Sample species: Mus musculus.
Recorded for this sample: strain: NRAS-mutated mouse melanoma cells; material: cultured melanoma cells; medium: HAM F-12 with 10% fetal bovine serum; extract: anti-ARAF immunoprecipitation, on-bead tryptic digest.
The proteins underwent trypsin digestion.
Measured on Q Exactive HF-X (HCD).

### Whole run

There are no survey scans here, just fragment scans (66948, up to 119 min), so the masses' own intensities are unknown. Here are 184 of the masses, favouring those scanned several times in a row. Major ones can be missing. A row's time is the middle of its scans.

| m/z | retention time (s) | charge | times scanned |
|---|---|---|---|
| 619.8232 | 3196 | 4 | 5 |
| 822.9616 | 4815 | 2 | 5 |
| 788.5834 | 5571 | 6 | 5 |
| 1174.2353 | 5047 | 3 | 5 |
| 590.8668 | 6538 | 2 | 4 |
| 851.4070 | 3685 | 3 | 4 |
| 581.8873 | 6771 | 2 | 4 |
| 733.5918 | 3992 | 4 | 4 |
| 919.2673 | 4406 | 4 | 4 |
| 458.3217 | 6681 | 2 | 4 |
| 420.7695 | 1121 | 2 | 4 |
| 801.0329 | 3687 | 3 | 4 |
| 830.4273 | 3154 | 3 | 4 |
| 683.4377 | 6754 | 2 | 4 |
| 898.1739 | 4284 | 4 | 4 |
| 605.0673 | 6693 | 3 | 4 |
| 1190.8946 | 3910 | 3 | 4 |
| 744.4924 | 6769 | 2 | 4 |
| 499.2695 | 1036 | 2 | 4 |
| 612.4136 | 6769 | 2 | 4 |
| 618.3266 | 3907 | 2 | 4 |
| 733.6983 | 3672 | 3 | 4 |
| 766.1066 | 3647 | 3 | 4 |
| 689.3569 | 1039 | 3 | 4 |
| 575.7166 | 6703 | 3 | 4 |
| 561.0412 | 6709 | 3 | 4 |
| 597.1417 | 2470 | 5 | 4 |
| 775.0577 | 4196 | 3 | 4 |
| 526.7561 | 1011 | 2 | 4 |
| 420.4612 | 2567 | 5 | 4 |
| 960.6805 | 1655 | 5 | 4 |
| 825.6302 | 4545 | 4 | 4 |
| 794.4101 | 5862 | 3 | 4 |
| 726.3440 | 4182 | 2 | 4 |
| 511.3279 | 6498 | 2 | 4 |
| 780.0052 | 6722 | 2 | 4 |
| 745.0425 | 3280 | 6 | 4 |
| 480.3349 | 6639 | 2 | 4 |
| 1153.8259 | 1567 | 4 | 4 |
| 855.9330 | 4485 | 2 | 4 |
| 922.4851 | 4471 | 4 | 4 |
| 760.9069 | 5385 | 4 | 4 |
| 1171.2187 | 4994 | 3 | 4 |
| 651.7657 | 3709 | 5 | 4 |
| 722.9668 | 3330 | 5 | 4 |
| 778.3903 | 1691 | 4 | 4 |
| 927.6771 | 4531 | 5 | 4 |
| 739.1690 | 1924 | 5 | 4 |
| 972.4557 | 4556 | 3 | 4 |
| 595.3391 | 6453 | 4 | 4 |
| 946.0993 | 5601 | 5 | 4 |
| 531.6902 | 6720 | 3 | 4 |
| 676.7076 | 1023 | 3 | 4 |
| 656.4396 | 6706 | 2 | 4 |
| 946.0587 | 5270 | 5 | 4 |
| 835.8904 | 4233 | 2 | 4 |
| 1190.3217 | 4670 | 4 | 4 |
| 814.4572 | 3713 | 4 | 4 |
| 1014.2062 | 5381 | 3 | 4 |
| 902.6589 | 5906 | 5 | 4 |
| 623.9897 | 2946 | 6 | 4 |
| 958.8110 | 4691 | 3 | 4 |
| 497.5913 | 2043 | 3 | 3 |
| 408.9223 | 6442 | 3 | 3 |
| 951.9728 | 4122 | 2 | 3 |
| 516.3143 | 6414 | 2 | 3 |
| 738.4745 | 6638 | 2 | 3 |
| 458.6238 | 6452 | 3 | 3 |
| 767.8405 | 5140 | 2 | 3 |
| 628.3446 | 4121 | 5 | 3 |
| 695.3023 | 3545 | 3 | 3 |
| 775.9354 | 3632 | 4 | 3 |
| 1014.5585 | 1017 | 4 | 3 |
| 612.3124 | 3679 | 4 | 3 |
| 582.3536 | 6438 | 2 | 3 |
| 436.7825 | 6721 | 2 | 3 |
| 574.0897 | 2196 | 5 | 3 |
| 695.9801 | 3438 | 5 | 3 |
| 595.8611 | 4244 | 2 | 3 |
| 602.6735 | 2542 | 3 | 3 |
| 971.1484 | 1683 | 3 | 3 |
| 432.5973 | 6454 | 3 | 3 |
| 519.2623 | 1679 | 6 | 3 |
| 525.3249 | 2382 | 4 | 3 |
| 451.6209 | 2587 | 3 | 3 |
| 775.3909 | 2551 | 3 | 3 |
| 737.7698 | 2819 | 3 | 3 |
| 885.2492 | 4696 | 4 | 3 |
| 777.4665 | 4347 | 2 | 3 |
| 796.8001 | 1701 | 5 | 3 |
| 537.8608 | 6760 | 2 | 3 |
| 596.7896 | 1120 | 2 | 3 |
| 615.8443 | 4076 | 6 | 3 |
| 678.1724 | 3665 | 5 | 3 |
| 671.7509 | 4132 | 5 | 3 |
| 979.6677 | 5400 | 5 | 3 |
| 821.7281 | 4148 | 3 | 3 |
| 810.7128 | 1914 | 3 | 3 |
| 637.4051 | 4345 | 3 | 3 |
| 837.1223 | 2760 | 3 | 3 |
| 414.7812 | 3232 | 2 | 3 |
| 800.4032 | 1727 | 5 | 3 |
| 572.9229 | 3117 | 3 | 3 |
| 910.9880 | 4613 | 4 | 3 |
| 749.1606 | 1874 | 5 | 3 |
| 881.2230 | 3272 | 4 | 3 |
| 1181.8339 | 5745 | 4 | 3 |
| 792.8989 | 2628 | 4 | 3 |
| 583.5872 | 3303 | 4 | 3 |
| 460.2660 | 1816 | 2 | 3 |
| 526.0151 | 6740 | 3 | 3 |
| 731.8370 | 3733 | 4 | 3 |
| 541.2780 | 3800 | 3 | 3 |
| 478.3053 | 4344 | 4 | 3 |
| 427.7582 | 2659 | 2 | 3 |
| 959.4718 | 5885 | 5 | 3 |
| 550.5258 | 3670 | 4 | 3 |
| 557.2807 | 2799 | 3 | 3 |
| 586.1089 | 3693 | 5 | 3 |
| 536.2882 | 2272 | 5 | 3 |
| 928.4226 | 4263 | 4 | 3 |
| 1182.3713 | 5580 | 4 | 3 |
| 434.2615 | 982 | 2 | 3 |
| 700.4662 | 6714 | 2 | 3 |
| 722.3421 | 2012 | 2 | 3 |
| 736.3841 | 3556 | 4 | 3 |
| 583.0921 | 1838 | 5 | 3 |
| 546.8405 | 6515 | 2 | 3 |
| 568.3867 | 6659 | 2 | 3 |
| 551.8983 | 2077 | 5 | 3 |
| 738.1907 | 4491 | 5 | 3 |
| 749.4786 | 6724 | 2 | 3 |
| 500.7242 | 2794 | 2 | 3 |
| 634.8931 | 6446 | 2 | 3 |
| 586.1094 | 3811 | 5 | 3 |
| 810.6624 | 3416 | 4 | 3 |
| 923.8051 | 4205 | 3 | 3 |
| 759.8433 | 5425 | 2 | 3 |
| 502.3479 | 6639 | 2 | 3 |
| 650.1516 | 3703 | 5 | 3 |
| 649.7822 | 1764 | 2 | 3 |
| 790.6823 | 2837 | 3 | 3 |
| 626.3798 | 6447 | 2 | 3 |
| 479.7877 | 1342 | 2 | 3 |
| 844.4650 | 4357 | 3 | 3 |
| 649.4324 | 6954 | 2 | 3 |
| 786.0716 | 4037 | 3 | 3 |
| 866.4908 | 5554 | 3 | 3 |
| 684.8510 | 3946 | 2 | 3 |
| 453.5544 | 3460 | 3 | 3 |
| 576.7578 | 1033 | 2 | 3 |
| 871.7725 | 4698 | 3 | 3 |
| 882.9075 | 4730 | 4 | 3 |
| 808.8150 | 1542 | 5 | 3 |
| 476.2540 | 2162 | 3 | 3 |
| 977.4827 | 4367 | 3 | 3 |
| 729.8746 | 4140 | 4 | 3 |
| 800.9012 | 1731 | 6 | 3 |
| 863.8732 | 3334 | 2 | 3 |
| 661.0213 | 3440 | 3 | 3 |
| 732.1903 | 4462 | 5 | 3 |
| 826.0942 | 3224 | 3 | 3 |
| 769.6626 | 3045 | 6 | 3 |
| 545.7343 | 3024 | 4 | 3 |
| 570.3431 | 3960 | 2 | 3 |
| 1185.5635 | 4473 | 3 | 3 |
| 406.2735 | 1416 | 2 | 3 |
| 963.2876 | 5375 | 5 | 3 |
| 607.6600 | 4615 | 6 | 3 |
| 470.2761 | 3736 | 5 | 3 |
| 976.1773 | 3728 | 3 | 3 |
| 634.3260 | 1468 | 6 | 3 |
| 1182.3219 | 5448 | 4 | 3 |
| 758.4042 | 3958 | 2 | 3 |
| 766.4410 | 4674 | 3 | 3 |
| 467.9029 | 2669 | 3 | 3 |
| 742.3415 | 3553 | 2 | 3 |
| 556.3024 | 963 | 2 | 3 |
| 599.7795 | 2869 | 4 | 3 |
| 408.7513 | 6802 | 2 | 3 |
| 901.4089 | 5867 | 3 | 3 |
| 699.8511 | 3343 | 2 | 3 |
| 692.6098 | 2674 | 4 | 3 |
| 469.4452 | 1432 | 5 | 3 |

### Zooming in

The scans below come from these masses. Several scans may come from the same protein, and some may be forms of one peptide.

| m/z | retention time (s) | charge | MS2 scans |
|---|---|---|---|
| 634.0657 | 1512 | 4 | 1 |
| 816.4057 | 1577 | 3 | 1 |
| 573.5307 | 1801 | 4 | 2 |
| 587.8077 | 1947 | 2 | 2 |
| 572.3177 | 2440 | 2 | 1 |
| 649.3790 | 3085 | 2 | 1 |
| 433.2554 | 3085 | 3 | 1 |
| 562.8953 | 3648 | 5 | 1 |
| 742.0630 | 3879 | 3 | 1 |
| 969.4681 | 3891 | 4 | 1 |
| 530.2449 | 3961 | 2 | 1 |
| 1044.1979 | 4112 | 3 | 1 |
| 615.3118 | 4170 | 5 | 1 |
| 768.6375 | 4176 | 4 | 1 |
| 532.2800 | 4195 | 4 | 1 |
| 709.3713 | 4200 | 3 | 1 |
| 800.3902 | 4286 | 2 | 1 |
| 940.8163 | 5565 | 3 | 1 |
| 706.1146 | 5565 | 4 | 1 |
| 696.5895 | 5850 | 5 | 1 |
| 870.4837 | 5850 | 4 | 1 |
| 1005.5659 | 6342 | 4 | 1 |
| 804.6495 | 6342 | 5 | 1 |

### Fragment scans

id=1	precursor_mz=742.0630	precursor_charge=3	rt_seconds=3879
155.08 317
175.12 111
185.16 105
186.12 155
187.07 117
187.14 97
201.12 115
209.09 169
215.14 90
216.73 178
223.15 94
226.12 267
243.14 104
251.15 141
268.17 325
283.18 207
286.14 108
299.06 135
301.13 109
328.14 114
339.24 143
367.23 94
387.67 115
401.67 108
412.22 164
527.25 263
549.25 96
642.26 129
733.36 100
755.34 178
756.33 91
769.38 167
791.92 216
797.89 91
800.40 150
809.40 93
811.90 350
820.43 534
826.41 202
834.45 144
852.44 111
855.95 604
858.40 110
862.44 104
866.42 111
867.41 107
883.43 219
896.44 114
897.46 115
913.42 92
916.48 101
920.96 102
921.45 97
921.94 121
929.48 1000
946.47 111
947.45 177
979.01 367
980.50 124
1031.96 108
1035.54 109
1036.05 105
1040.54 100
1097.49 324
Best candidate: GPLVFAGPIFMNHREQALAR
Certainty: 90%
Protein: E3 ubiquitin-protein ligase MYCBP2 (Mycbp2, Q7TPH6)
Labelled peaks:
b_2 155.08
y_1 175.12
AGP internal 226.12
b_3 268.17
a_4 339.24
b_4 367.23
y_13++ 791.92
y_14++ 820.43
y_15++ 855.95
y_16-NH3++ 920.96
y_16++ 929.48
y_17++ 979.01

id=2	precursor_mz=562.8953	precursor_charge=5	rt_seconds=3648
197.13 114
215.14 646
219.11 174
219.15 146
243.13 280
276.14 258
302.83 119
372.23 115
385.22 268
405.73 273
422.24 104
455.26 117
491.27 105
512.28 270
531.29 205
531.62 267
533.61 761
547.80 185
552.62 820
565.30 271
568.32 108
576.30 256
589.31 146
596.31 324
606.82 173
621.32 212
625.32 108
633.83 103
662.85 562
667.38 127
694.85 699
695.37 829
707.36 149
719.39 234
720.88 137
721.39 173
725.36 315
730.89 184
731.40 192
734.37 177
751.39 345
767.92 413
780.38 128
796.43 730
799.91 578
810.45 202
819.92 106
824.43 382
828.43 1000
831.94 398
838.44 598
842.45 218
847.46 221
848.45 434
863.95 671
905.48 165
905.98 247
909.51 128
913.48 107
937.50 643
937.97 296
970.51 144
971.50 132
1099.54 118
Best candidate: LEDGRGPLVFAGPIFM[Oxidation]NHREQALAR
Certainty: 99%
Protein: E3 ubiquitin-protein ligase MYCBP2 (Mycbp2, Q7TPH6)
Labelled peaks:
a_2 215.14
FA internal 219.11
b_2 243.13
FAG internal 276.14
y_7++ 422.24
y_13+++ 533.61
y_9++ 547.80
y_14+++ 552.62
y_15+++ 576.30
y_10-CH4SO++ 589.31
b_12++ 606.82
y_10++ 621.32
y_16+++ 625.32
y_11-CH4SO++ 662.85
y_11++ 694.85
b_7-H2O 707.36
b_7 725.36
y_12++ 751.39
y_13-CH4SO++ 767.92
y_14-CH4SO++ 796.43
y_13++ 799.91
a_8 810.45
y_14-NH3++ 819.92
y_14++ 828.43
y_15-CH4SO++ 831.94
b_8 838.44
y_15++ 863.95
b_9 937.50

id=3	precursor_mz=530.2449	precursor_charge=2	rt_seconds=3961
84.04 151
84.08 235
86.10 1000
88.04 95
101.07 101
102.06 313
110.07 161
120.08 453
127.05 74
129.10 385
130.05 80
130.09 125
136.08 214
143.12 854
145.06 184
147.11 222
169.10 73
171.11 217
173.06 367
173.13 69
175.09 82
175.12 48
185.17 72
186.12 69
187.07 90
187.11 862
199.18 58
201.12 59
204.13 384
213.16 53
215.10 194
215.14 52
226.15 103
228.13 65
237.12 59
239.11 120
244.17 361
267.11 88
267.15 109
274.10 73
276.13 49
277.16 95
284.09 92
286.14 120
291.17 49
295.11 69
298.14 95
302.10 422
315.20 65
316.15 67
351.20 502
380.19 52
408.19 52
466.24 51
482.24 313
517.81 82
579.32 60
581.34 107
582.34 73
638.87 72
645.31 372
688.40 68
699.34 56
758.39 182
Best candidate: DGELYMFGK
Certainty: 99%
Protein: E3 ubiquitin-protein ligase MYCBP2 (Mycbp2, Q7TPH6)
Labelled peaks:
immonium E-H2O 84.04
immonium K-NH3 84.08
immonium L/I 86.10
a_1 88.04
immonium E 102.06
immonium F 120.08
y_1-H2O 129.10
y_1-NH3 130.09
immonium Y 136.08
a_2 145.06
y_1 147.11
b_2 173.06
y_2-H2O 186.12
GE internal 187.07
y_2-NH3 187.11
y_2 204.13
a_3 274.10
LY internal 277.16
b_3-H2O 284.09
YM internal 295.11
b_3 302.10
y_3 351.20
y_4 482.24
y_5 645.31
y_6 758.39

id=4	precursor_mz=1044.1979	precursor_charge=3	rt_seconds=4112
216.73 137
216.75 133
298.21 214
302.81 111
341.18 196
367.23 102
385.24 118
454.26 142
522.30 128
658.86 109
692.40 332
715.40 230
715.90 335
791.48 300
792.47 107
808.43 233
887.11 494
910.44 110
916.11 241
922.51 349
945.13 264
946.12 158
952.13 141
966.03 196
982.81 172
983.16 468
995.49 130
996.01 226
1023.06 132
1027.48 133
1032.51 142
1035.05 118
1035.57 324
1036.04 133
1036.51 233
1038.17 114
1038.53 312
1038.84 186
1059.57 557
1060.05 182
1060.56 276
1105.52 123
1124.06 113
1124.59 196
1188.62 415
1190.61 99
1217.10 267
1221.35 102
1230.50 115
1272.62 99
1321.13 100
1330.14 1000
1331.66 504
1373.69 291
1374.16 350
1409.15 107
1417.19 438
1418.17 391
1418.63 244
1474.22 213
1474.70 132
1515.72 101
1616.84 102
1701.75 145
Best candidate: ALLSSPEGEEKATSDADLKEHMVGIIFSR
Certainty: 99%
Protein: a variant or close relative of E3 ubiquitin-protein ligase MYCBP2 (Mycbp2, Q7TPH6)
Labelled peaks:
b_3 298.21
b_4-H2O 367.23
b_4 385.24
b_5-H2O 454.26
y_4 522.30
y_11++ 658.86
y_6 692.40
y_12++ 715.40
y_12++ iso1 715.90
y_7 791.48
y_14++ 808.43
y_8 922.51
y_26+++ 945.13
y_18++ 995.49
b_20-H2O++ 1027.48
b_20++ 1036.51
parent-NH3+++ 1038.53
y_9 1059.57
y_20++ 1124.06
y_10 1188.62
y_22++ 1217.10
y_23-H2O++ 1272.62
y_24-H2O++ 1321.13
y_24++ 1330.14
y_25++ 1373.69
y_26++ 1417.19
b_15 1515.72
b_17 1701.75

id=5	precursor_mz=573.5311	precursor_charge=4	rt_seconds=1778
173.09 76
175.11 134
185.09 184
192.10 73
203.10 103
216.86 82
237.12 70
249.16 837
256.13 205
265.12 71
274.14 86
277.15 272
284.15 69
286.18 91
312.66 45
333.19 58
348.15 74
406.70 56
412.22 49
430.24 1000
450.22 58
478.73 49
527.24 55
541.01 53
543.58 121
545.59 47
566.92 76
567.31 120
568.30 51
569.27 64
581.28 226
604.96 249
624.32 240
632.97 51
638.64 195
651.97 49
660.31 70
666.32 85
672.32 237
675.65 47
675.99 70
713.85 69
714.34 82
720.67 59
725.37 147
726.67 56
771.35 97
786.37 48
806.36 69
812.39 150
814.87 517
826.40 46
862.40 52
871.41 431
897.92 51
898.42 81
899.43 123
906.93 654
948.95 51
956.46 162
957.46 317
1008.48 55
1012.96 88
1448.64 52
Best candidate: IYTTALSDRDQAGSSTGHPASR
Certainty: 99%
Protein: E3 ubiquitin-protein ligase MYCBP2 (Mycbp2, Q7TPH6)
Labelled peaks:
TA internal 173.09
TT-CO internal 175.11
TT-H2O internal 185.09
TT internal 203.10
YT-CO internal 237.12
a_2 249.16
PAS internal 256.13
YT internal 265.12
TTA internal 274.14
b_2 277.15
y_5++ 284.15
TAL internal 286.18
y_6++ 312.66
y_3 333.19
y_8++ 406.70
y_4 430.24
y_9++ 450.22
y_10++ 478.73
y_16+++ 543.58
parent-NH3++++ 569.27
y_17+++ 581.28
y_18+++ 604.96
y_6 624.32
y_19+++ 638.64
y_20+++ 672.32
y_14++ 713.85
y_7 725.37
y_21+++ 726.67
y_15++ 771.35
y_16-NH3++ 806.36
y_8 812.39
y_16++ 814.87
y_17-H2O++ 862.40
y_17++ 871.41
y_18-H2O++ 897.92
y_18-NH3++ 898.42
y_9 899.43
y_18++ 906.93
y_19-NH3++ 948.95
y_10 956.46
y_19++ 957.46

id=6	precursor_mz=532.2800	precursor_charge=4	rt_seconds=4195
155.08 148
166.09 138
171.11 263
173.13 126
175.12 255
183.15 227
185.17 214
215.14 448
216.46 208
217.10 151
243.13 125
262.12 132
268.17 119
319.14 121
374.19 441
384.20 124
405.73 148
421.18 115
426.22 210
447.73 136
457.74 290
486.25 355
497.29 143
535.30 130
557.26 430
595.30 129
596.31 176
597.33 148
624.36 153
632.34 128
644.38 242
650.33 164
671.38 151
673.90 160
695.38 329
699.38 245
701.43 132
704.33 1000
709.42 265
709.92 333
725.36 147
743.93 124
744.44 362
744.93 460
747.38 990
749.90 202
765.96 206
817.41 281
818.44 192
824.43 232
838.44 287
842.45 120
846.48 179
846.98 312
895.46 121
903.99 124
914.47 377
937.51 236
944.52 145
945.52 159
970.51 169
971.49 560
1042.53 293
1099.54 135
Relative to scan 2, this peptide measures about 684.35 Da lighter. Shared peaks include that scan's b_2, b_7, b_8 and b_9. Moved by the same mass, divided by the ion's charge: that scan's y_13++ to 457.74 (y_7++ here), y_14++ to 486.25 (y_8++ here).
Best candidate: LEDGRGPLVFAGPIFMNHR
Certainty: 99%
Protein: E3 ubiquitin-protein ligase MYCBP2 (Mycbp2, Q7TPH6)
Labelled peaks:
y_1 175.12
a_2 215.14
b_2 243.13
GPL internal 268.17
y_3 426.22
y_7++ 457.74
y_8++ 486.25
y_4 557.26
y_10++ 595.30
y_5 704.33
b_7 725.36
y_13++ 749.90
y_6 817.41
b_8 838.44
y_7 914.47
b_9 937.51
y_8 971.49
y_9 1042.53

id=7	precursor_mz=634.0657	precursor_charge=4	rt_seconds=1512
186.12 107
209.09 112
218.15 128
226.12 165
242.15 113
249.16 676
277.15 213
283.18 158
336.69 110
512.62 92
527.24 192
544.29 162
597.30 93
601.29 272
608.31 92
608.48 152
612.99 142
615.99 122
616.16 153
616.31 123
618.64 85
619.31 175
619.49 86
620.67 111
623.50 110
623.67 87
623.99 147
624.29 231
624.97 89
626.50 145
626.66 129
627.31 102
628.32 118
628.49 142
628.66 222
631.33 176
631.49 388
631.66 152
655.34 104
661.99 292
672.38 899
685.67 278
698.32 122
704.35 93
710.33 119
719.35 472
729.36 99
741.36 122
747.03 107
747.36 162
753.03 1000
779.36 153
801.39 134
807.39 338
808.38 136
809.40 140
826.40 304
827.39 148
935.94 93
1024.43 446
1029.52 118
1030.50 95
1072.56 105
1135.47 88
Against scan 5, the neutral mass is about 242.14 Da heavier. The peaks in common include scan 5's b_2. Shifted by that mass, divided by the ion's charge: that scan's y_4 to 672.38 (y_6 here), y_16++ to 935.94 (y_18++ here), y_16+++ to 624.29 (y_18+++ here), y_17+++ to 661.99 (y_19+++ here), y_18+++ to 685.67 (y_20+++ here).
Best candidate: IYTTALSDRDQAGSSTGHPASRNK
Certainty: 90%
Protein: E3 ubiquitin-protein ligase MYCBP2 (Mycbp2, Q7TPH6)
Labelled peaks:
a_2 249.16
b_2 277.15
y_6++ 336.69
y_18+++ 624.29
y_19+++ 661.99
y_6 672.38
y_20+++ 685.67
y_21+++ 719.35
y_22+++ 753.03
y_23+++ 807.39
y_16-NH3++ 826.40
y_18++ 935.94

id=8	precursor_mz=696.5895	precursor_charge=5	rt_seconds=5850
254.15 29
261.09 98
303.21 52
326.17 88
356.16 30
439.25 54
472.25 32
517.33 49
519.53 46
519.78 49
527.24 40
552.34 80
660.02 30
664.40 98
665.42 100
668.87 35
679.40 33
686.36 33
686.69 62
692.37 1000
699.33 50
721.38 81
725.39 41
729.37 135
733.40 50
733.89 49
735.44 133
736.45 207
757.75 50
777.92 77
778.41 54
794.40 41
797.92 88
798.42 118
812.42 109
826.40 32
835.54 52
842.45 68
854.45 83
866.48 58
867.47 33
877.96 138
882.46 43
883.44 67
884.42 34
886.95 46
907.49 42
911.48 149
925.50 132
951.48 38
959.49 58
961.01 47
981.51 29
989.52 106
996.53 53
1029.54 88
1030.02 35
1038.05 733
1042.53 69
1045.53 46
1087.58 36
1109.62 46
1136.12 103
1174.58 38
Best candidate: EMIPLDLLLAVPVPGVNIEEHLQLRQEEKR
Certainty: 99%
Protein: E3 ubiquitin-protein ligase MYCBP2 (Mycbp2, Q7TPH6)
Labelled peaks:
VPG internal 254.15
b_2 261.09
y_2 303.21
PLD internal 326.17
b_3-H2O 356.16
IPLD internal 439.25
PLDLL internal 552.34
y_16+++ 660.02
PLDLLL internal 665.42
y_10++ 668.87
y_17+++ 692.37
b_6 699.33
y_18+++ 725.39
y_11++ 733.40
y_19+++ 757.75
b_7-H2O 794.40
y_12++ 797.92
y_12++ iso1 798.42
b_7 812.42
y_13++ 854.45
b_8-H2O 907.49
y_14++ 911.48
b_8 925.50
y_15++ 961.01
y_16++ 989.52
y_17-NH3++ 1029.54
y_17++ 1038.05
y_18++ 1087.58
b_10 1109.62
y_19++ 1136.12

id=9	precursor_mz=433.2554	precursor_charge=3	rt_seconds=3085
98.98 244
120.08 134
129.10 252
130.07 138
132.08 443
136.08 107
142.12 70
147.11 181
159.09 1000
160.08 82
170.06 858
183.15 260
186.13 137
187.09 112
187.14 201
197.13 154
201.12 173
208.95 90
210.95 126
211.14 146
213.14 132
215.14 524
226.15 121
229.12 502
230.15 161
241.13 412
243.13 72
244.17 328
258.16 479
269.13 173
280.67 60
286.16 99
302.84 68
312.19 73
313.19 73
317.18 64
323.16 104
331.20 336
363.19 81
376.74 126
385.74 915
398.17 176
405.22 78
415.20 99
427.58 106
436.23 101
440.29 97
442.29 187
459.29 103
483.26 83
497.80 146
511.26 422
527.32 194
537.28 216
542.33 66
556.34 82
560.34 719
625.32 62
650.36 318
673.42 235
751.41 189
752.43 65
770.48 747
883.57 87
Best candidate: WVELPITKSPK
Certainty: 99%
Protein: E3 ubiquitin-protein ligase MYCBP2 (Mycbp2, Q7TPH6)
Labelled peaks:
y_1-H2O 129.10
y_1 147.11
immonium W 159.09
LP-CO internal 183.15
IT-CO internal 187.14
IT-H2O internal 197.13
VE-CO internal 201.12
LP internal 211.14
IT internal 215.14
y_2-H2O 226.15
VE internal 229.12
y_4++ 230.15
EL internal 243.13
y_2 244.17
a_2 258.16
y_5++ 280.67
b_2 286.16
PIT internal 312.19
y_3-H2O 313.19
TKS internal 317.18
y_3 331.20
y_7-H2O++ 376.74
y_7++ 385.74
b_3 415.20
parent-NH3+++ 427.58
PITK internal 440.29
y_8++ 442.29
y_4 459.29
y_9-H2O++ 497.80
PITKS internal 527.32
y_5-H2O 542.33
y_10++ 556.34
y_5 560.34
y_6 673.42
y_7 770.48
y_8 883.57

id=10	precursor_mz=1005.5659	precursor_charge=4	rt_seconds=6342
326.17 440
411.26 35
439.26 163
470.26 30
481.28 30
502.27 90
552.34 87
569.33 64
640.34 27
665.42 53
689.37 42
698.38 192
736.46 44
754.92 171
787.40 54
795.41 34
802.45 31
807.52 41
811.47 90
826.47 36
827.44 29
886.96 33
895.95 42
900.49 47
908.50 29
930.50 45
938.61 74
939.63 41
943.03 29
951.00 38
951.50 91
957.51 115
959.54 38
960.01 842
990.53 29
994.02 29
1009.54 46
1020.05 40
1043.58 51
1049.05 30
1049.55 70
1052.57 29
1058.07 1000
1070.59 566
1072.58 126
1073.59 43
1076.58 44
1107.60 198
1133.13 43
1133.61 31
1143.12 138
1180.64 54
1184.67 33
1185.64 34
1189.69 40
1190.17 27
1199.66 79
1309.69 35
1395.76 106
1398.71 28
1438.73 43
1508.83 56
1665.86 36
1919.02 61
Best candidate: GILDAVKEMIPLDLLLAVPVPGVNIEEHLQLRQEEK
Certainty: 99%
Protein: E3 ubiquitin-protein ligase MYCBP2 (Mycbp2, Q7TPH6)
Labelled peaks:
PLD internal 326.17
IPLD internal 439.26
b_5 470.26
PGVNI internal 481.28
KEMI internal 502.27
PLDLL internal 552.34
b_6 569.33
y_16+++ 640.34
PLDLLL internal 665.42
b_13++ 698.38
b_14++ 754.92
y_6 802.45
b_15++ 811.47
b_8 826.47
y_7 930.50
y_16-H2O++ 951.00
y_16-NH3++ 951.50
b_9 957.51
y_16++ 960.01
y_17++ 1009.54
y_8 1043.58
y_18-H2O++ 1049.05
y_18-NH3++ 1049.55
b_10-H2O 1052.57
y_18++ 1058.07
b_10 1070.59
y_19++ 1107.60
y_20++ 1143.12
y_9 1180.64
y_21++ 1199.66
y_10 1309.69
b_13 1395.76
y_11 1438.73
b_14 1508.83
y_13 1665.86
y_16 1919.02

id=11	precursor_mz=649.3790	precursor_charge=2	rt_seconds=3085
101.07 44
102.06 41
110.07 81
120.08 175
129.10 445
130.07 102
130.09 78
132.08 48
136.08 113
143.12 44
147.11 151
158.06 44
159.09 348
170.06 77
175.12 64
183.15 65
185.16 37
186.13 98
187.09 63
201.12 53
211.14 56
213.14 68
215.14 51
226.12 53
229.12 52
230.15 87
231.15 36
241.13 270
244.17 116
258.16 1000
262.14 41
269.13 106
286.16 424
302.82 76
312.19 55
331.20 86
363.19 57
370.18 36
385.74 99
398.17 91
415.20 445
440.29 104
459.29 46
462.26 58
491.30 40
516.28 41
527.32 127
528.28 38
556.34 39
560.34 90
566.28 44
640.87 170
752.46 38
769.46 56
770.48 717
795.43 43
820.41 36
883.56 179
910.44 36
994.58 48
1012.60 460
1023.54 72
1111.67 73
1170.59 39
The same neutral mass as scan 9, at another charge and at about the same time. Shared peaks include that scan's y_2, y_3, y_4, y_5, y_7, y_7++, y_8 and y_10++.
Best candidate: WVELPITKSPK
Certainty: 99%
Protein: E3 ubiquitin-protein ligase MYCBP2 (Mycbp2, Q7TPH6)
Labelled peaks:
immonium E 102.06
y_1-H2O 129.10
y_1-NH3 130.09
y_1 147.11
immonium W 159.09
LP-CO internal 183.15
VE-CO internal 201.12
LP internal 211.14
IT internal 215.14
VE internal 229.12
TK internal 230.15
y_2 244.17
a_2 258.16
b_2 286.16
PIT internal 312.19
y_3 331.20
y_7++ 385.74
b_3 415.20
PITK internal 440.29
y_4 459.29
PITKS internal 527.32
b_4 528.28
y_10++ 556.34
y_5 560.34
parent-NH3++ 640.87
y_7 770.48
y_8 883.56
y_9 1012.60
y_10 1111.67
Looks chimeric with: KFLDGIYVSEK, 2+, precursor 649.85. Ions: y_3 363.19, y_4 462.26, y_7 795.43, y_9 1023.54

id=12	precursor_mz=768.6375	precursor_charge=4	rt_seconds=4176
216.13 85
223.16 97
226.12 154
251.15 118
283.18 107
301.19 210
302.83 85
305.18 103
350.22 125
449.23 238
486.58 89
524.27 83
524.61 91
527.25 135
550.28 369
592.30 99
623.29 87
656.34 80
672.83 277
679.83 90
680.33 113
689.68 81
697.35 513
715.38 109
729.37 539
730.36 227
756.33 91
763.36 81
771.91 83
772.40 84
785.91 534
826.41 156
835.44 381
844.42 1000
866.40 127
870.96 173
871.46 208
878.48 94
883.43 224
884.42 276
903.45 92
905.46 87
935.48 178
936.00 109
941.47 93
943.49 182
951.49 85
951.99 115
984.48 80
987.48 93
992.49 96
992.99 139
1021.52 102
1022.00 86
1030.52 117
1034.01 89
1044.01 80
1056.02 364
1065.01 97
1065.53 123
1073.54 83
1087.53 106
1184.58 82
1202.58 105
Best candidate: IVHFSVGHDGSHALLVAEDGSVFFTGSASK
Certainty: 99%
Protein: E3 ubiquitin-protein ligase MYCBP2 (Mycbp2, Q7TPH6)
Labelled peaks:
y_2-H2O 216.13
y_3 305.18
b_3 350.22
y_5 449.23
b_14+++ 486.58
b_15+++ 524.27
b_15+++ iso1 524.61
y_6 550.28
b_13++ 672.83
y_7-NH3 680.33
y_7 697.35
b_14++ 729.37
b_15++ 785.91
y_8-H2O 826.41
b_16++ 835.44
y_8 844.42
b_17++ 870.96
b_17++ iso1 871.46
b_18++ 935.48
y_9 943.49
b_9 992.49
b_19++ 992.99
b_20++ 1021.52
y_10 1030.52
b_21-H2O++ 1056.02
b_21++ 1065.01
y_11 1087.53
y_12-H2O 1184.58
y_12 1202.58

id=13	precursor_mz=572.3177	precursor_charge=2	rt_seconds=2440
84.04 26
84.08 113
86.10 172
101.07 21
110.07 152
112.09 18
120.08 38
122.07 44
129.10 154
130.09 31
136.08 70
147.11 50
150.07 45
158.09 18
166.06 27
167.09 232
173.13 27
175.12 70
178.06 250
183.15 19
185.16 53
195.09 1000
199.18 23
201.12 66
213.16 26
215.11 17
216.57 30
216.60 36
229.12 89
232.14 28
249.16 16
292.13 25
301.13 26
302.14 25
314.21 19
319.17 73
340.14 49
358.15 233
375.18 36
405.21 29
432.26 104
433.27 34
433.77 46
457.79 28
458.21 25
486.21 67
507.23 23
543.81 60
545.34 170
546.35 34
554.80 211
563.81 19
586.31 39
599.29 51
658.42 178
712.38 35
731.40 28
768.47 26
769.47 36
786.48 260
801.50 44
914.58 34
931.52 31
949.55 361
Best candidate: GHYQLLLSGR
Certainty: 99%
Protein: E3 ubiquitin-protein ligase MYCBP2 (Mycbp2, Q7TPH6)
Labelled peaks:
immonium Q-NH3 84.04
immonium L/I 86.10
immonium Q 101.07
immonium H 110.07
immonium R-NH3 112.09
immonium Y 136.08
y_1-NH3 158.09
a_2 167.09
LS-CO internal 173.13
y_1 175.12
b_2 195.09
LS internal 201.12
y_2-NH3 215.11
y_2 232.14
YQ internal 292.13
HY internal 301.13
y_3-NH3 302.14
LLS internal 314.21
y_3 319.17
b_3-H2O 340.14
b_3 358.15
YQL internal 405.21
y_4 432.26
a_4 458.21
b_4 486.21
y_9++ 543.81
y_5 545.34
b_5 599.29
y_6 658.42
b_6 712.38
y_7-H2O 768.47
y_7 786.48
y_8 949.55

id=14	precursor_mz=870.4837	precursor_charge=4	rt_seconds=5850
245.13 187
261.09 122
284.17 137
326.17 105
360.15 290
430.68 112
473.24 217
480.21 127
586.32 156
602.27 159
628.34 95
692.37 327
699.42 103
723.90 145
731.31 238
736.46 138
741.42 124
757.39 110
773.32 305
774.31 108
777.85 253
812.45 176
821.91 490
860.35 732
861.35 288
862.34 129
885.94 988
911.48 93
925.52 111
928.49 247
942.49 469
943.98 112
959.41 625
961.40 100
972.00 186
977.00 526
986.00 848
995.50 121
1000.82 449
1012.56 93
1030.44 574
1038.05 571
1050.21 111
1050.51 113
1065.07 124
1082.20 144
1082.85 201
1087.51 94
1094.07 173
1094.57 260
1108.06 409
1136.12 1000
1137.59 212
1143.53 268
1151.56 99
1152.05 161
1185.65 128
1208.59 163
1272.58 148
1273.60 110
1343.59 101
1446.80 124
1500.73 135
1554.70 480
The same neutral mass as scan 8, in a different charge state and at about the same time. Shared peaks include scan 8's b_2, b_8, y_14++, y_17++, y_17+++ and y_19++.
Best candidate: EMIPLDLLLAVPVPGVNIEEHLQLRQEEKR
Certainty: 60%
Next best: other (confidence 40%)
Protein: E3 ubiquitin-protein ligase MYCBP2 (Mycbp2, Q7TPH6), if the peptide is right
Labelled peaks:
b_2 261.09
y_17+++ 692.37
y_14++ 911.48
b_8 925.52
y_17++ 1038.05
y_19++ 1136.12
y_20++ 1185.65

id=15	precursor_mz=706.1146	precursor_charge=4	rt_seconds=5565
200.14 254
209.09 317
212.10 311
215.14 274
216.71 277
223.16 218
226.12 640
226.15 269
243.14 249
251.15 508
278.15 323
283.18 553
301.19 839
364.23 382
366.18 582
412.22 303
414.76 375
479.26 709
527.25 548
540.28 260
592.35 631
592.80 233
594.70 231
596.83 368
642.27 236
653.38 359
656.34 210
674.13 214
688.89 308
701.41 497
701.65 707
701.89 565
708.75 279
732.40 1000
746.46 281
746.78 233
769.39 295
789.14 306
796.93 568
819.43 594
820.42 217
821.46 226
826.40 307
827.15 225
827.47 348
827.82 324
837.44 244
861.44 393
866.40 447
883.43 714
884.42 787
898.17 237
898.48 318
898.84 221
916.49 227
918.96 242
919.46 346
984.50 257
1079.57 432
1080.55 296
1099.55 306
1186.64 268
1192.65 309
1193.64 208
Best candidate: DLHIISTGFDEESAILGAGREFALMK with an M+1 precursor
Certainty: 99%
Protein: E3 ubiquitin-protein ligase MYCBP2 (Mycbp2, Q7TPH6)
Labelled peaks:
y_2 278.15
LHI internal 364.23
b_3 366.18
b_4 479.26
y_10++ 540.28
b_5 592.35
y_11++ 596.83
y_12++ 653.38
y_13++ 688.89
y_14++ 732.40
y_15++ 796.93
b_8-H2O 819.43
b_8 837.44
y_16++ 861.44
y_17++ 918.96
y_17++ iso1 919.46
y_10 1079.57
b_10 1099.55
y_11 1192.65

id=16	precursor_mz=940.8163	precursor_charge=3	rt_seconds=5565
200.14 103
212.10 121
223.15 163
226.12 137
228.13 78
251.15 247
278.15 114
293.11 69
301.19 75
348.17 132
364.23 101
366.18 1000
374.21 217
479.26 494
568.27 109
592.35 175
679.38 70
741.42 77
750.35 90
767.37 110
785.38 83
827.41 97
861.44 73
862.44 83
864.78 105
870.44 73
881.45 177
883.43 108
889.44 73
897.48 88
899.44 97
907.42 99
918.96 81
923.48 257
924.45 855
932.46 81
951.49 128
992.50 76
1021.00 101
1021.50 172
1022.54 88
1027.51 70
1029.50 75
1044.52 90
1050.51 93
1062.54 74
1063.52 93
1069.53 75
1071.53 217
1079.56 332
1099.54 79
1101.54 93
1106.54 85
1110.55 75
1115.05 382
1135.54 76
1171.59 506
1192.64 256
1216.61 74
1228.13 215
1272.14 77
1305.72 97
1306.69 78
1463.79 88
Best candidate: DLHIISTGFDEESAILGAGREFALMK
Certainty: 99%
Protein: E3 ubiquitin-protein ligase MYCBP2 (Mycbp2, Q7TPH6)
Labelled peaks:
LH-CO internal 223.15
LH internal 251.15
y_2 278.15
b_3-H2O 348.17
LHI internal 364.23
b_3 366.18
y_3-NH3 374.21
b_4 479.26
b_5 592.35
b_6 679.38
y_16++ 861.44
b_16-H2O++ 862.44
y_24+++ 864.78
y_17++ 918.96
y_8 951.49
y_18++ 992.50
y_19++ 1021.00
y_19++ iso1 1021.50
y_9 1022.54
y_10-NH3 1062.54
y_20++ 1071.53
y_10 1079.56
b_10 1099.54
b_21++ 1106.54
y_21++ 1115.05
y_22++ 1171.59
y_11 1192.64
y_23++ 1228.13
b_24++ 1272.14
y_12 1305.72
y_14 1463.79

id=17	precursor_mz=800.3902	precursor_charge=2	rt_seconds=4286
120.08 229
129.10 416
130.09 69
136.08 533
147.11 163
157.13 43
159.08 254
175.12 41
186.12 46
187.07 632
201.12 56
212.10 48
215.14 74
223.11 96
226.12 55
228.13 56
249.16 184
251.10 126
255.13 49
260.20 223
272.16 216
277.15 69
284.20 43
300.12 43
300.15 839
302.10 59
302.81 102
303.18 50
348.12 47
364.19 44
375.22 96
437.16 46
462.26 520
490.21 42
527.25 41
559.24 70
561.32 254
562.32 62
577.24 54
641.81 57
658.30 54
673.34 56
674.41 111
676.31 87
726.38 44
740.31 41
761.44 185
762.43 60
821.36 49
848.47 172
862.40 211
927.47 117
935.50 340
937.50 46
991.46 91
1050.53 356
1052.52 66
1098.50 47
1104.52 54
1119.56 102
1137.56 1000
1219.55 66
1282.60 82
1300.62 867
Best candidate: DAIYSDSSSLVSDLK
Certainty: 99%
Protein: E3 ubiquitin-protein ligase MYCBP2 (Mycbp2, Q7TPH6)
Labelled peaks:
y_1-H2O 129.10
y_1-NH3 130.09
immonium Y 136.08
y_1 147.11
a_2 159.08
b_2 187.07
SL internal 201.12
YS-CO internal 223.11
IY-CO internal 249.16
YS internal 251.10
y_2 260.20
a_3 272.16
IY internal 277.15
b_3 300.15
IYS internal 364.19
y_3 375.22
y_4 462.26
y_5 561.32
y_12-H2O++ 641.81
y_6 674.41
y_7 761.44
y_8 848.47
y_9 935.50
y_10 1050.53
y_11-H2O 1119.56
y_11 1137.56
y_12 1300.62

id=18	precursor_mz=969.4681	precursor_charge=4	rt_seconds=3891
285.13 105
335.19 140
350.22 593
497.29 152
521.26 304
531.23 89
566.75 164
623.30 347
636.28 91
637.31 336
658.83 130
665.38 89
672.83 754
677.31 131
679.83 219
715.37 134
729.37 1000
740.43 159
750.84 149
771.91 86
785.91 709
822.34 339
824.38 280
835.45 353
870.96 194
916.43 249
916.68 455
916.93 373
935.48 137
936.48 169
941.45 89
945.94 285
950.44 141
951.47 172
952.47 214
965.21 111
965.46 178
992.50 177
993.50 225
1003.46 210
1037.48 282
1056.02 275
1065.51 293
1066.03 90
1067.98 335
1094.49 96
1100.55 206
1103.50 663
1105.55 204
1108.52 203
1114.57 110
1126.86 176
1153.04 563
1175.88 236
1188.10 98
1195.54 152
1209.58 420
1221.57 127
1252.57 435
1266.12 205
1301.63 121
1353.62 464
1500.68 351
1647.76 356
Relative to scan 12, the neutral mass is about 803.32 Da heavier. The peaks in common include scan 12's b_3, b_9, b_13++, b_14++, b_15++, b_16++, b_17++ and b_18++. Moved by the same mass: that scan's y_3 to 1108.52 (y_11 here), y_5 to 1252.57 (y_13 here), y_6 to 1353.62 (y_14 here), y_7 to 1500.68 (y_15 here), y_8 to 1647.76 (y_16 here).
Best candidate: IVHFSVGHDGSHALLVAEDGSVFFTGSASKGEDGESTK
Certainty: 99%
Protein: E3 ubiquitin-protein ligase MYCBP2 (Mycbp2, Q7TPH6)
Labelled peaks:
HF internal 285.13
y_3 335.19
b_3 350.22
b_4 497.29
y_5 521.26
y_6 636.28
b_12++ 637.31
b_6-H2O 665.38
b_13++ 672.83
y_14++ 677.31
b_14++ 729.37
y_15++ 750.84
b_15++ 785.91
y_8 822.34
y_16++ 824.38
b_16++ 835.45
b_17++ 870.96
y_36++++ 916.43
y_36++++ iso1 916.68
y_36++++ iso2 916.93
b_18++ 935.48
y_19++ 945.94
y_9 950.44
parent-NH3++++ 965.21
parent-NH3++++ iso1 965.46
b_9 992.50
y_20++ 1003.46
y_10 1037.48
b_21-H2O++ 1056.02
y_21++ 1067.98
y_22-H2O++ 1094.49
y_22++ 1103.50
b_22-H2O++ 1105.55
y_11 1108.52
b_22++ 1114.57
y_34+++ 1126.86
y_23++ 1153.04
y_35+++ 1175.88
b_23++ 1188.10
y_12 1195.54
y_24++ 1209.58
y_36+++ 1221.57
y_13 1252.57
y_25++ 1266.12
y_26++ 1301.63
y_14 1353.62
y_15 1500.68
y_16 1647.76

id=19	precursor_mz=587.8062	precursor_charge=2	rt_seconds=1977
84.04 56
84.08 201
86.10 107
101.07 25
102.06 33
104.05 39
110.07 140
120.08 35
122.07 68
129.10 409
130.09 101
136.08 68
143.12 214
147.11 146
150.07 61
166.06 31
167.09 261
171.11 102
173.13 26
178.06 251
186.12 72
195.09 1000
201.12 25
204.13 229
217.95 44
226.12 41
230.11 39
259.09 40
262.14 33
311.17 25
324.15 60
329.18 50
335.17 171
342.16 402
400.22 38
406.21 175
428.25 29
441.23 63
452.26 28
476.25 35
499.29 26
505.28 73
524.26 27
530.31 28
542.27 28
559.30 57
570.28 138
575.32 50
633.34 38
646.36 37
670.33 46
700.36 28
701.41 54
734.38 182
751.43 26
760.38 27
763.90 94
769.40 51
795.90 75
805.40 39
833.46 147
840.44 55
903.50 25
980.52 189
Best candidate: GHFVTQVAMGK
Certainty: 99%
Protein: E3 ubiquitin-protein ligase MYCBP2 (Mycbp2, Q7TPH6)
Labelled peaks:
immonium Q-NH3 84.04
immonium K-NH3 84.08
immonium Q 101.07
immonium M 104.05
immonium H 110.07
immonium F 120.08
y_1-H2O 129.10
y_1-NH3 130.09
VA-CO internal 143.12
y_1 147.11
a_2 167.09
VA internal 171.11
VT-CO internal 173.13
y_2-H2O 186.12
b_2 195.09
VT internal 201.12
y_2 204.13
TQ internal 230.11
VTQ-H2O internal 311.17
b_3-H2O 324.15
VTQ internal 329.18
y_3 335.17
b_3 342.16
TQVA internal 400.22
y_4 406.21
VTQV internal 428.25
b_4 441.23
FVTQ internal 476.25
y_5 505.28
b_5-H2O 524.26
b_5 542.27
y_10++ 559.30
y_6 633.34
b_6 670.33
y_7 734.38
b_7 769.40
y_8 833.46
b_8 840.44
y_9 980.52

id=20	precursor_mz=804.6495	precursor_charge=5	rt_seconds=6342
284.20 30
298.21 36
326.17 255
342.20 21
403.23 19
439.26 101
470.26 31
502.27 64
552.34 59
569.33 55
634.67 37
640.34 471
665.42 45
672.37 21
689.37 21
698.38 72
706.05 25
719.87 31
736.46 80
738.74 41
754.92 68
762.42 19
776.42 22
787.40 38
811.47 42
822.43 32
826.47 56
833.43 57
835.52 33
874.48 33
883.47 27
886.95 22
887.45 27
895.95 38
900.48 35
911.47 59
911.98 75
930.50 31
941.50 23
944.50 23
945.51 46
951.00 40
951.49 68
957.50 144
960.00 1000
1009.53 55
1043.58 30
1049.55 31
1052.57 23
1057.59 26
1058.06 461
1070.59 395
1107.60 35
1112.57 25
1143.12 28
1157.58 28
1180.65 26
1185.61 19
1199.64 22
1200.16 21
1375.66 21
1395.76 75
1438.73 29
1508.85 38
The same neutral mass as scan 10, in a different charge state and at about the same time. Recurring here: that scan's y_11, y_16++, y_16+++, y_17++, y_18++, y_19++, y_20++ and y_21++.
Best candidate: GILDAVKEMIPLDLLLAVPVPGVNIEEHLQLRQEEK
Certainty: 99%
Protein: E3 ubiquitin-protein ligase MYCBP2 (Mycbp2, Q7TPH6)
Labelled peaks:
b_3 284.20
LLA internal 298.21
PLD internal 326.17
ILD internal 342.20
IPLD internal 439.26
b_5 470.26
KEMI internal 502.27
PLDLL internal 552.34
b_6 569.33
y_16+++ 640.34
PLDLLL internal 665.42
y_5 689.37
b_13++ 698.38
y_11++ 719.87
y_19+++ 738.74
b_14++ 754.92
y_20+++ 762.42
y_12++ 776.42
b_15++ 811.47
b_8 826.47
y_13++ 833.43
y_15++ 911.47
y_7 930.50
y_16-H2O++ 951.00
y_16-NH3++ 951.49
b_9 957.50
y_16++ 960.00
y_17++ 1009.53
y_8 1043.58
y_18-NH3++ 1049.55
b_10-H2O 1052.57
y_18++ 1058.06
b_10 1070.59
y_19++ 1107.60
y_20++ 1143.12
y_9 1180.65
y_21++ 1199.64
b_13 1395.76
y_11 1438.73
b_14 1508.85

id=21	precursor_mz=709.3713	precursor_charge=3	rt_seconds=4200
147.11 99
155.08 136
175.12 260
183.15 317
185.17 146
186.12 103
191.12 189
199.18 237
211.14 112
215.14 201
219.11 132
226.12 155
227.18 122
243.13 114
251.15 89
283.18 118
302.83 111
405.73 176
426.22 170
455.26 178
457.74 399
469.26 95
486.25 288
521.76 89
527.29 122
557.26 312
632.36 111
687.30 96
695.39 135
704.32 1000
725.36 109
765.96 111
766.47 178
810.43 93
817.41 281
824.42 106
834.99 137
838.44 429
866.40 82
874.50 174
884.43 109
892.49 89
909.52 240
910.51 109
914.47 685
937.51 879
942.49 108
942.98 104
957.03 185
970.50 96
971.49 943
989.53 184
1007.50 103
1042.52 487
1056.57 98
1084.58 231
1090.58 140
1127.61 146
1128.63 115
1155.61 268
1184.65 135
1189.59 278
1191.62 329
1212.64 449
The same neutral mass as scan 6, in a different charge state and at about the same time. The peaks in common include scan 6's y_4, y_5, y_6, y_7, y_7++, y_8, y_8++ and y_9.
Best candidate: LEDGRGPLVFAGPIFMNHR
Certainty: 99%
Protein: E3 ubiquitin-protein ligase MYCBP2 (Mycbp2, Q7TPH6)
Labelled peaks:
GP internal 155.08
y_1 175.12
PL-CO internal 183.15
FA-CO internal 191.12
PL internal 211.14
a_2 215.14
FA internal 219.11
AGP internal 226.12
b_2 243.13
y_3 426.22
y_7++ 457.74
b_9++ 469.26
y_8++ 486.25
y_9++ 521.76
y_4 557.26
y_5-NH3 687.30
y_5 704.32
b_7 725.36
y_6 817.41
b_8 838.44
a_9 909.52
y_7 914.47
b_9 937.51
y_17++ 942.49
y_8 971.49
y_9 1042.52
b_10 1084.58
b_11 1155.61
a_12 1184.65
y_10 1189.59
b_12 1212.64

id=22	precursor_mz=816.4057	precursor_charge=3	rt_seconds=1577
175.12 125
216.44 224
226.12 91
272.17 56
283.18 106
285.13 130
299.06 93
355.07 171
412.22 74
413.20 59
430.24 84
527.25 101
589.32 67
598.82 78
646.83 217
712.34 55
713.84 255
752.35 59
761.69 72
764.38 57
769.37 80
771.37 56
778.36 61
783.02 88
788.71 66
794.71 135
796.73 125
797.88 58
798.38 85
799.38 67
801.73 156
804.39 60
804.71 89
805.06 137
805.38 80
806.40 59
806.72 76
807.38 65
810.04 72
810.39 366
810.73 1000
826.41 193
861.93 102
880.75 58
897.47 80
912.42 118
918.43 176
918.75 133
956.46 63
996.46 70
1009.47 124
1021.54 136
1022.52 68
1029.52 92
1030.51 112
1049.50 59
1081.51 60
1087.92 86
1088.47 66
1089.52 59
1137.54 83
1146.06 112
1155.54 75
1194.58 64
Compared with scan 5, the neutral mass is about 156.10 Da heavier. Recurring here: scan 5's y_4, y_10 and y_14++.
Best candidate: RIYTTALSDRDQAGSSTGHPASR
Certainty: 90%
Protein: E3 ubiquitin-protein ligase MYCBP2 (Mycbp2, Q7TPH6)
Labelled peaks:
y_1 175.12
y_4 430.24
b_10++ 589.32
b_11++ 646.83
y_14++ 713.84
y_15++ 771.37
parent-H2O+++ 810.39
parent-NH3+++ 810.73
b_16++ 861.93
y_10 956.46
b_19++ 1009.47
b_9 1021.54
b_20-NH3++ 1049.50
y_21++ 1089.52
y_12-H2O 1137.54
y_22++ 1146.06
y_12 1155.54

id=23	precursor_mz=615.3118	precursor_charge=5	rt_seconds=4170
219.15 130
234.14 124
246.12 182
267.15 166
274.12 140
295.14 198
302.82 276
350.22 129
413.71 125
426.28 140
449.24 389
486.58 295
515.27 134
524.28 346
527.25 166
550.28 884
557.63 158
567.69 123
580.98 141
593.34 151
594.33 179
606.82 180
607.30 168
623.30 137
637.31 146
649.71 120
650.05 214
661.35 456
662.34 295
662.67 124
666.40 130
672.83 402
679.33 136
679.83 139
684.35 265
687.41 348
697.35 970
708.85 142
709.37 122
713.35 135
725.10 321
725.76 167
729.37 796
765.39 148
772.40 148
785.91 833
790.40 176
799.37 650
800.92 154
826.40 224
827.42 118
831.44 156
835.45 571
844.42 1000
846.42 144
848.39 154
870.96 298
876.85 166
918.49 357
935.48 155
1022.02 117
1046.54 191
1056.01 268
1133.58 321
Best candidate: IVHFSVGHDGSHALLVAEDGSVFFTGSASK with an M+1 precursor
Certainty: 90%
Protein: E3 ubiquitin-protein ligase MYCBP2 (Mycbp2, Q7TPH6)
Labelled peaks:
y_2 234.14
b_3 350.22
y_8-H2O++ 413.71
y_5 449.24
b_14+++ 486.58
b_15+++ 524.28
y_6 550.28
b_17+++ 580.98
b_12++ 637.31
b_13++ 672.83
y_7-H2O 679.33
y_7 697.35
b_14++ 729.37
b_15++ 785.91
y_8-H2O 826.40
b_16++ 835.45
y_8 844.42
b_17++ 870.96
b_18++ 935.48
b_21-H2O++ 1056.01

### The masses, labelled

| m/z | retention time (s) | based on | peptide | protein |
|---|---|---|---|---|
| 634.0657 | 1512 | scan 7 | IYTTALSDRDQAGSSTGHPASRNK | Mycbp2 |
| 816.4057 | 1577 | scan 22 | RIYTTALSDRDQAGSSTGHPASR | Mycbp2 |
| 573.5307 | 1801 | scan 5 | IYTTALSDRDQAGSSTGHPASR | Mycbp2 |
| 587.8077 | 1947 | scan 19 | GHFVTQVAMGK | Mycbp2 |
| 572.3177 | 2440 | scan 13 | GHYQLLLSGR | Mycbp2 |
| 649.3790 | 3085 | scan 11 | WVELPITKSPK | Mycbp2 |
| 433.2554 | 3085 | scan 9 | WVELPITKSPK | Mycbp2 |
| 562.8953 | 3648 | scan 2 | LEDGRGPLVFAGPIFM[Oxidation]NHREQALAR | Mycbp2 |
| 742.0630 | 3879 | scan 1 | GPLVFAGPIFMNHREQALAR | Mycbp2 |
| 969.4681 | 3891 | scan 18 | IVHFSVGHDGSHALLVAEDGSVFFTGSASKGEDGESTK | Mycbp2 |
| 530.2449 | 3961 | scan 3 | DGELYMFGK | Mycbp2 |
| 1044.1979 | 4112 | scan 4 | ALLSSPEGEEKATSDADLKEHMVGIIFSR | a variant or close relative of Mycbp2 |
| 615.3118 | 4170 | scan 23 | IVHFSVGHDGSHALLVAEDGSVFFTGSASK with an M+1 precursor | Mycbp2 |
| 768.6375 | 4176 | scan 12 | IVHFSVGHDGSHALLVAEDGSVFFTGSASK | Mycbp2 |
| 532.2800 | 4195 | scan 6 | LEDGRGPLVFAGPIFMNHR | Mycbp2 |
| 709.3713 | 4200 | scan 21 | LEDGRGPLVFAGPIFMNHR | Mycbp2 |
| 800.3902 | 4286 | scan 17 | DAIYSDSSSLVSDLK | Mycbp2 |
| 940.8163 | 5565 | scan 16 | DLHIISTGFDEESAILGAGREFALMK | Mycbp2 |
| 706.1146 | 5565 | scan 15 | DLHIISTGFDEESAILGAGREFALMK with an M+1 precursor | Mycbp2 |
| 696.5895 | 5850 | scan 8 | EMIPLDLLLAVPVPGVNIEEHLQLRQEEKR | Mycbp2 |
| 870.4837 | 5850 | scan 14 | EMIPLDLLLAVPVPGVNIEEHLQLRQEEKR (uncertain) | Mycbp2, if the peptide is right |
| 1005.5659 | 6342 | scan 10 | GILDAVKEMIPLDLLLAVPVPGVNIEEHLQLRQEEK | Mycbp2 |
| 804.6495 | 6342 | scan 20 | GILDAVKEMIPLDLLLAVPVPGVNIEEHLQLRQEEK | Mycbp2 |

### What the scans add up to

- Scans 1, 2, 3, 4, 5, 6, 7, 8, 9, 10, 11, 12, 13, 15, 16, 17, 18, 19, 20, 21, 22 and 23: 17 peptides of E3 ubiquitin-protein ligase MYCBP2 (Mycbp2, Q7TPH6) or of its close relatives. Scan 14 may belong here too.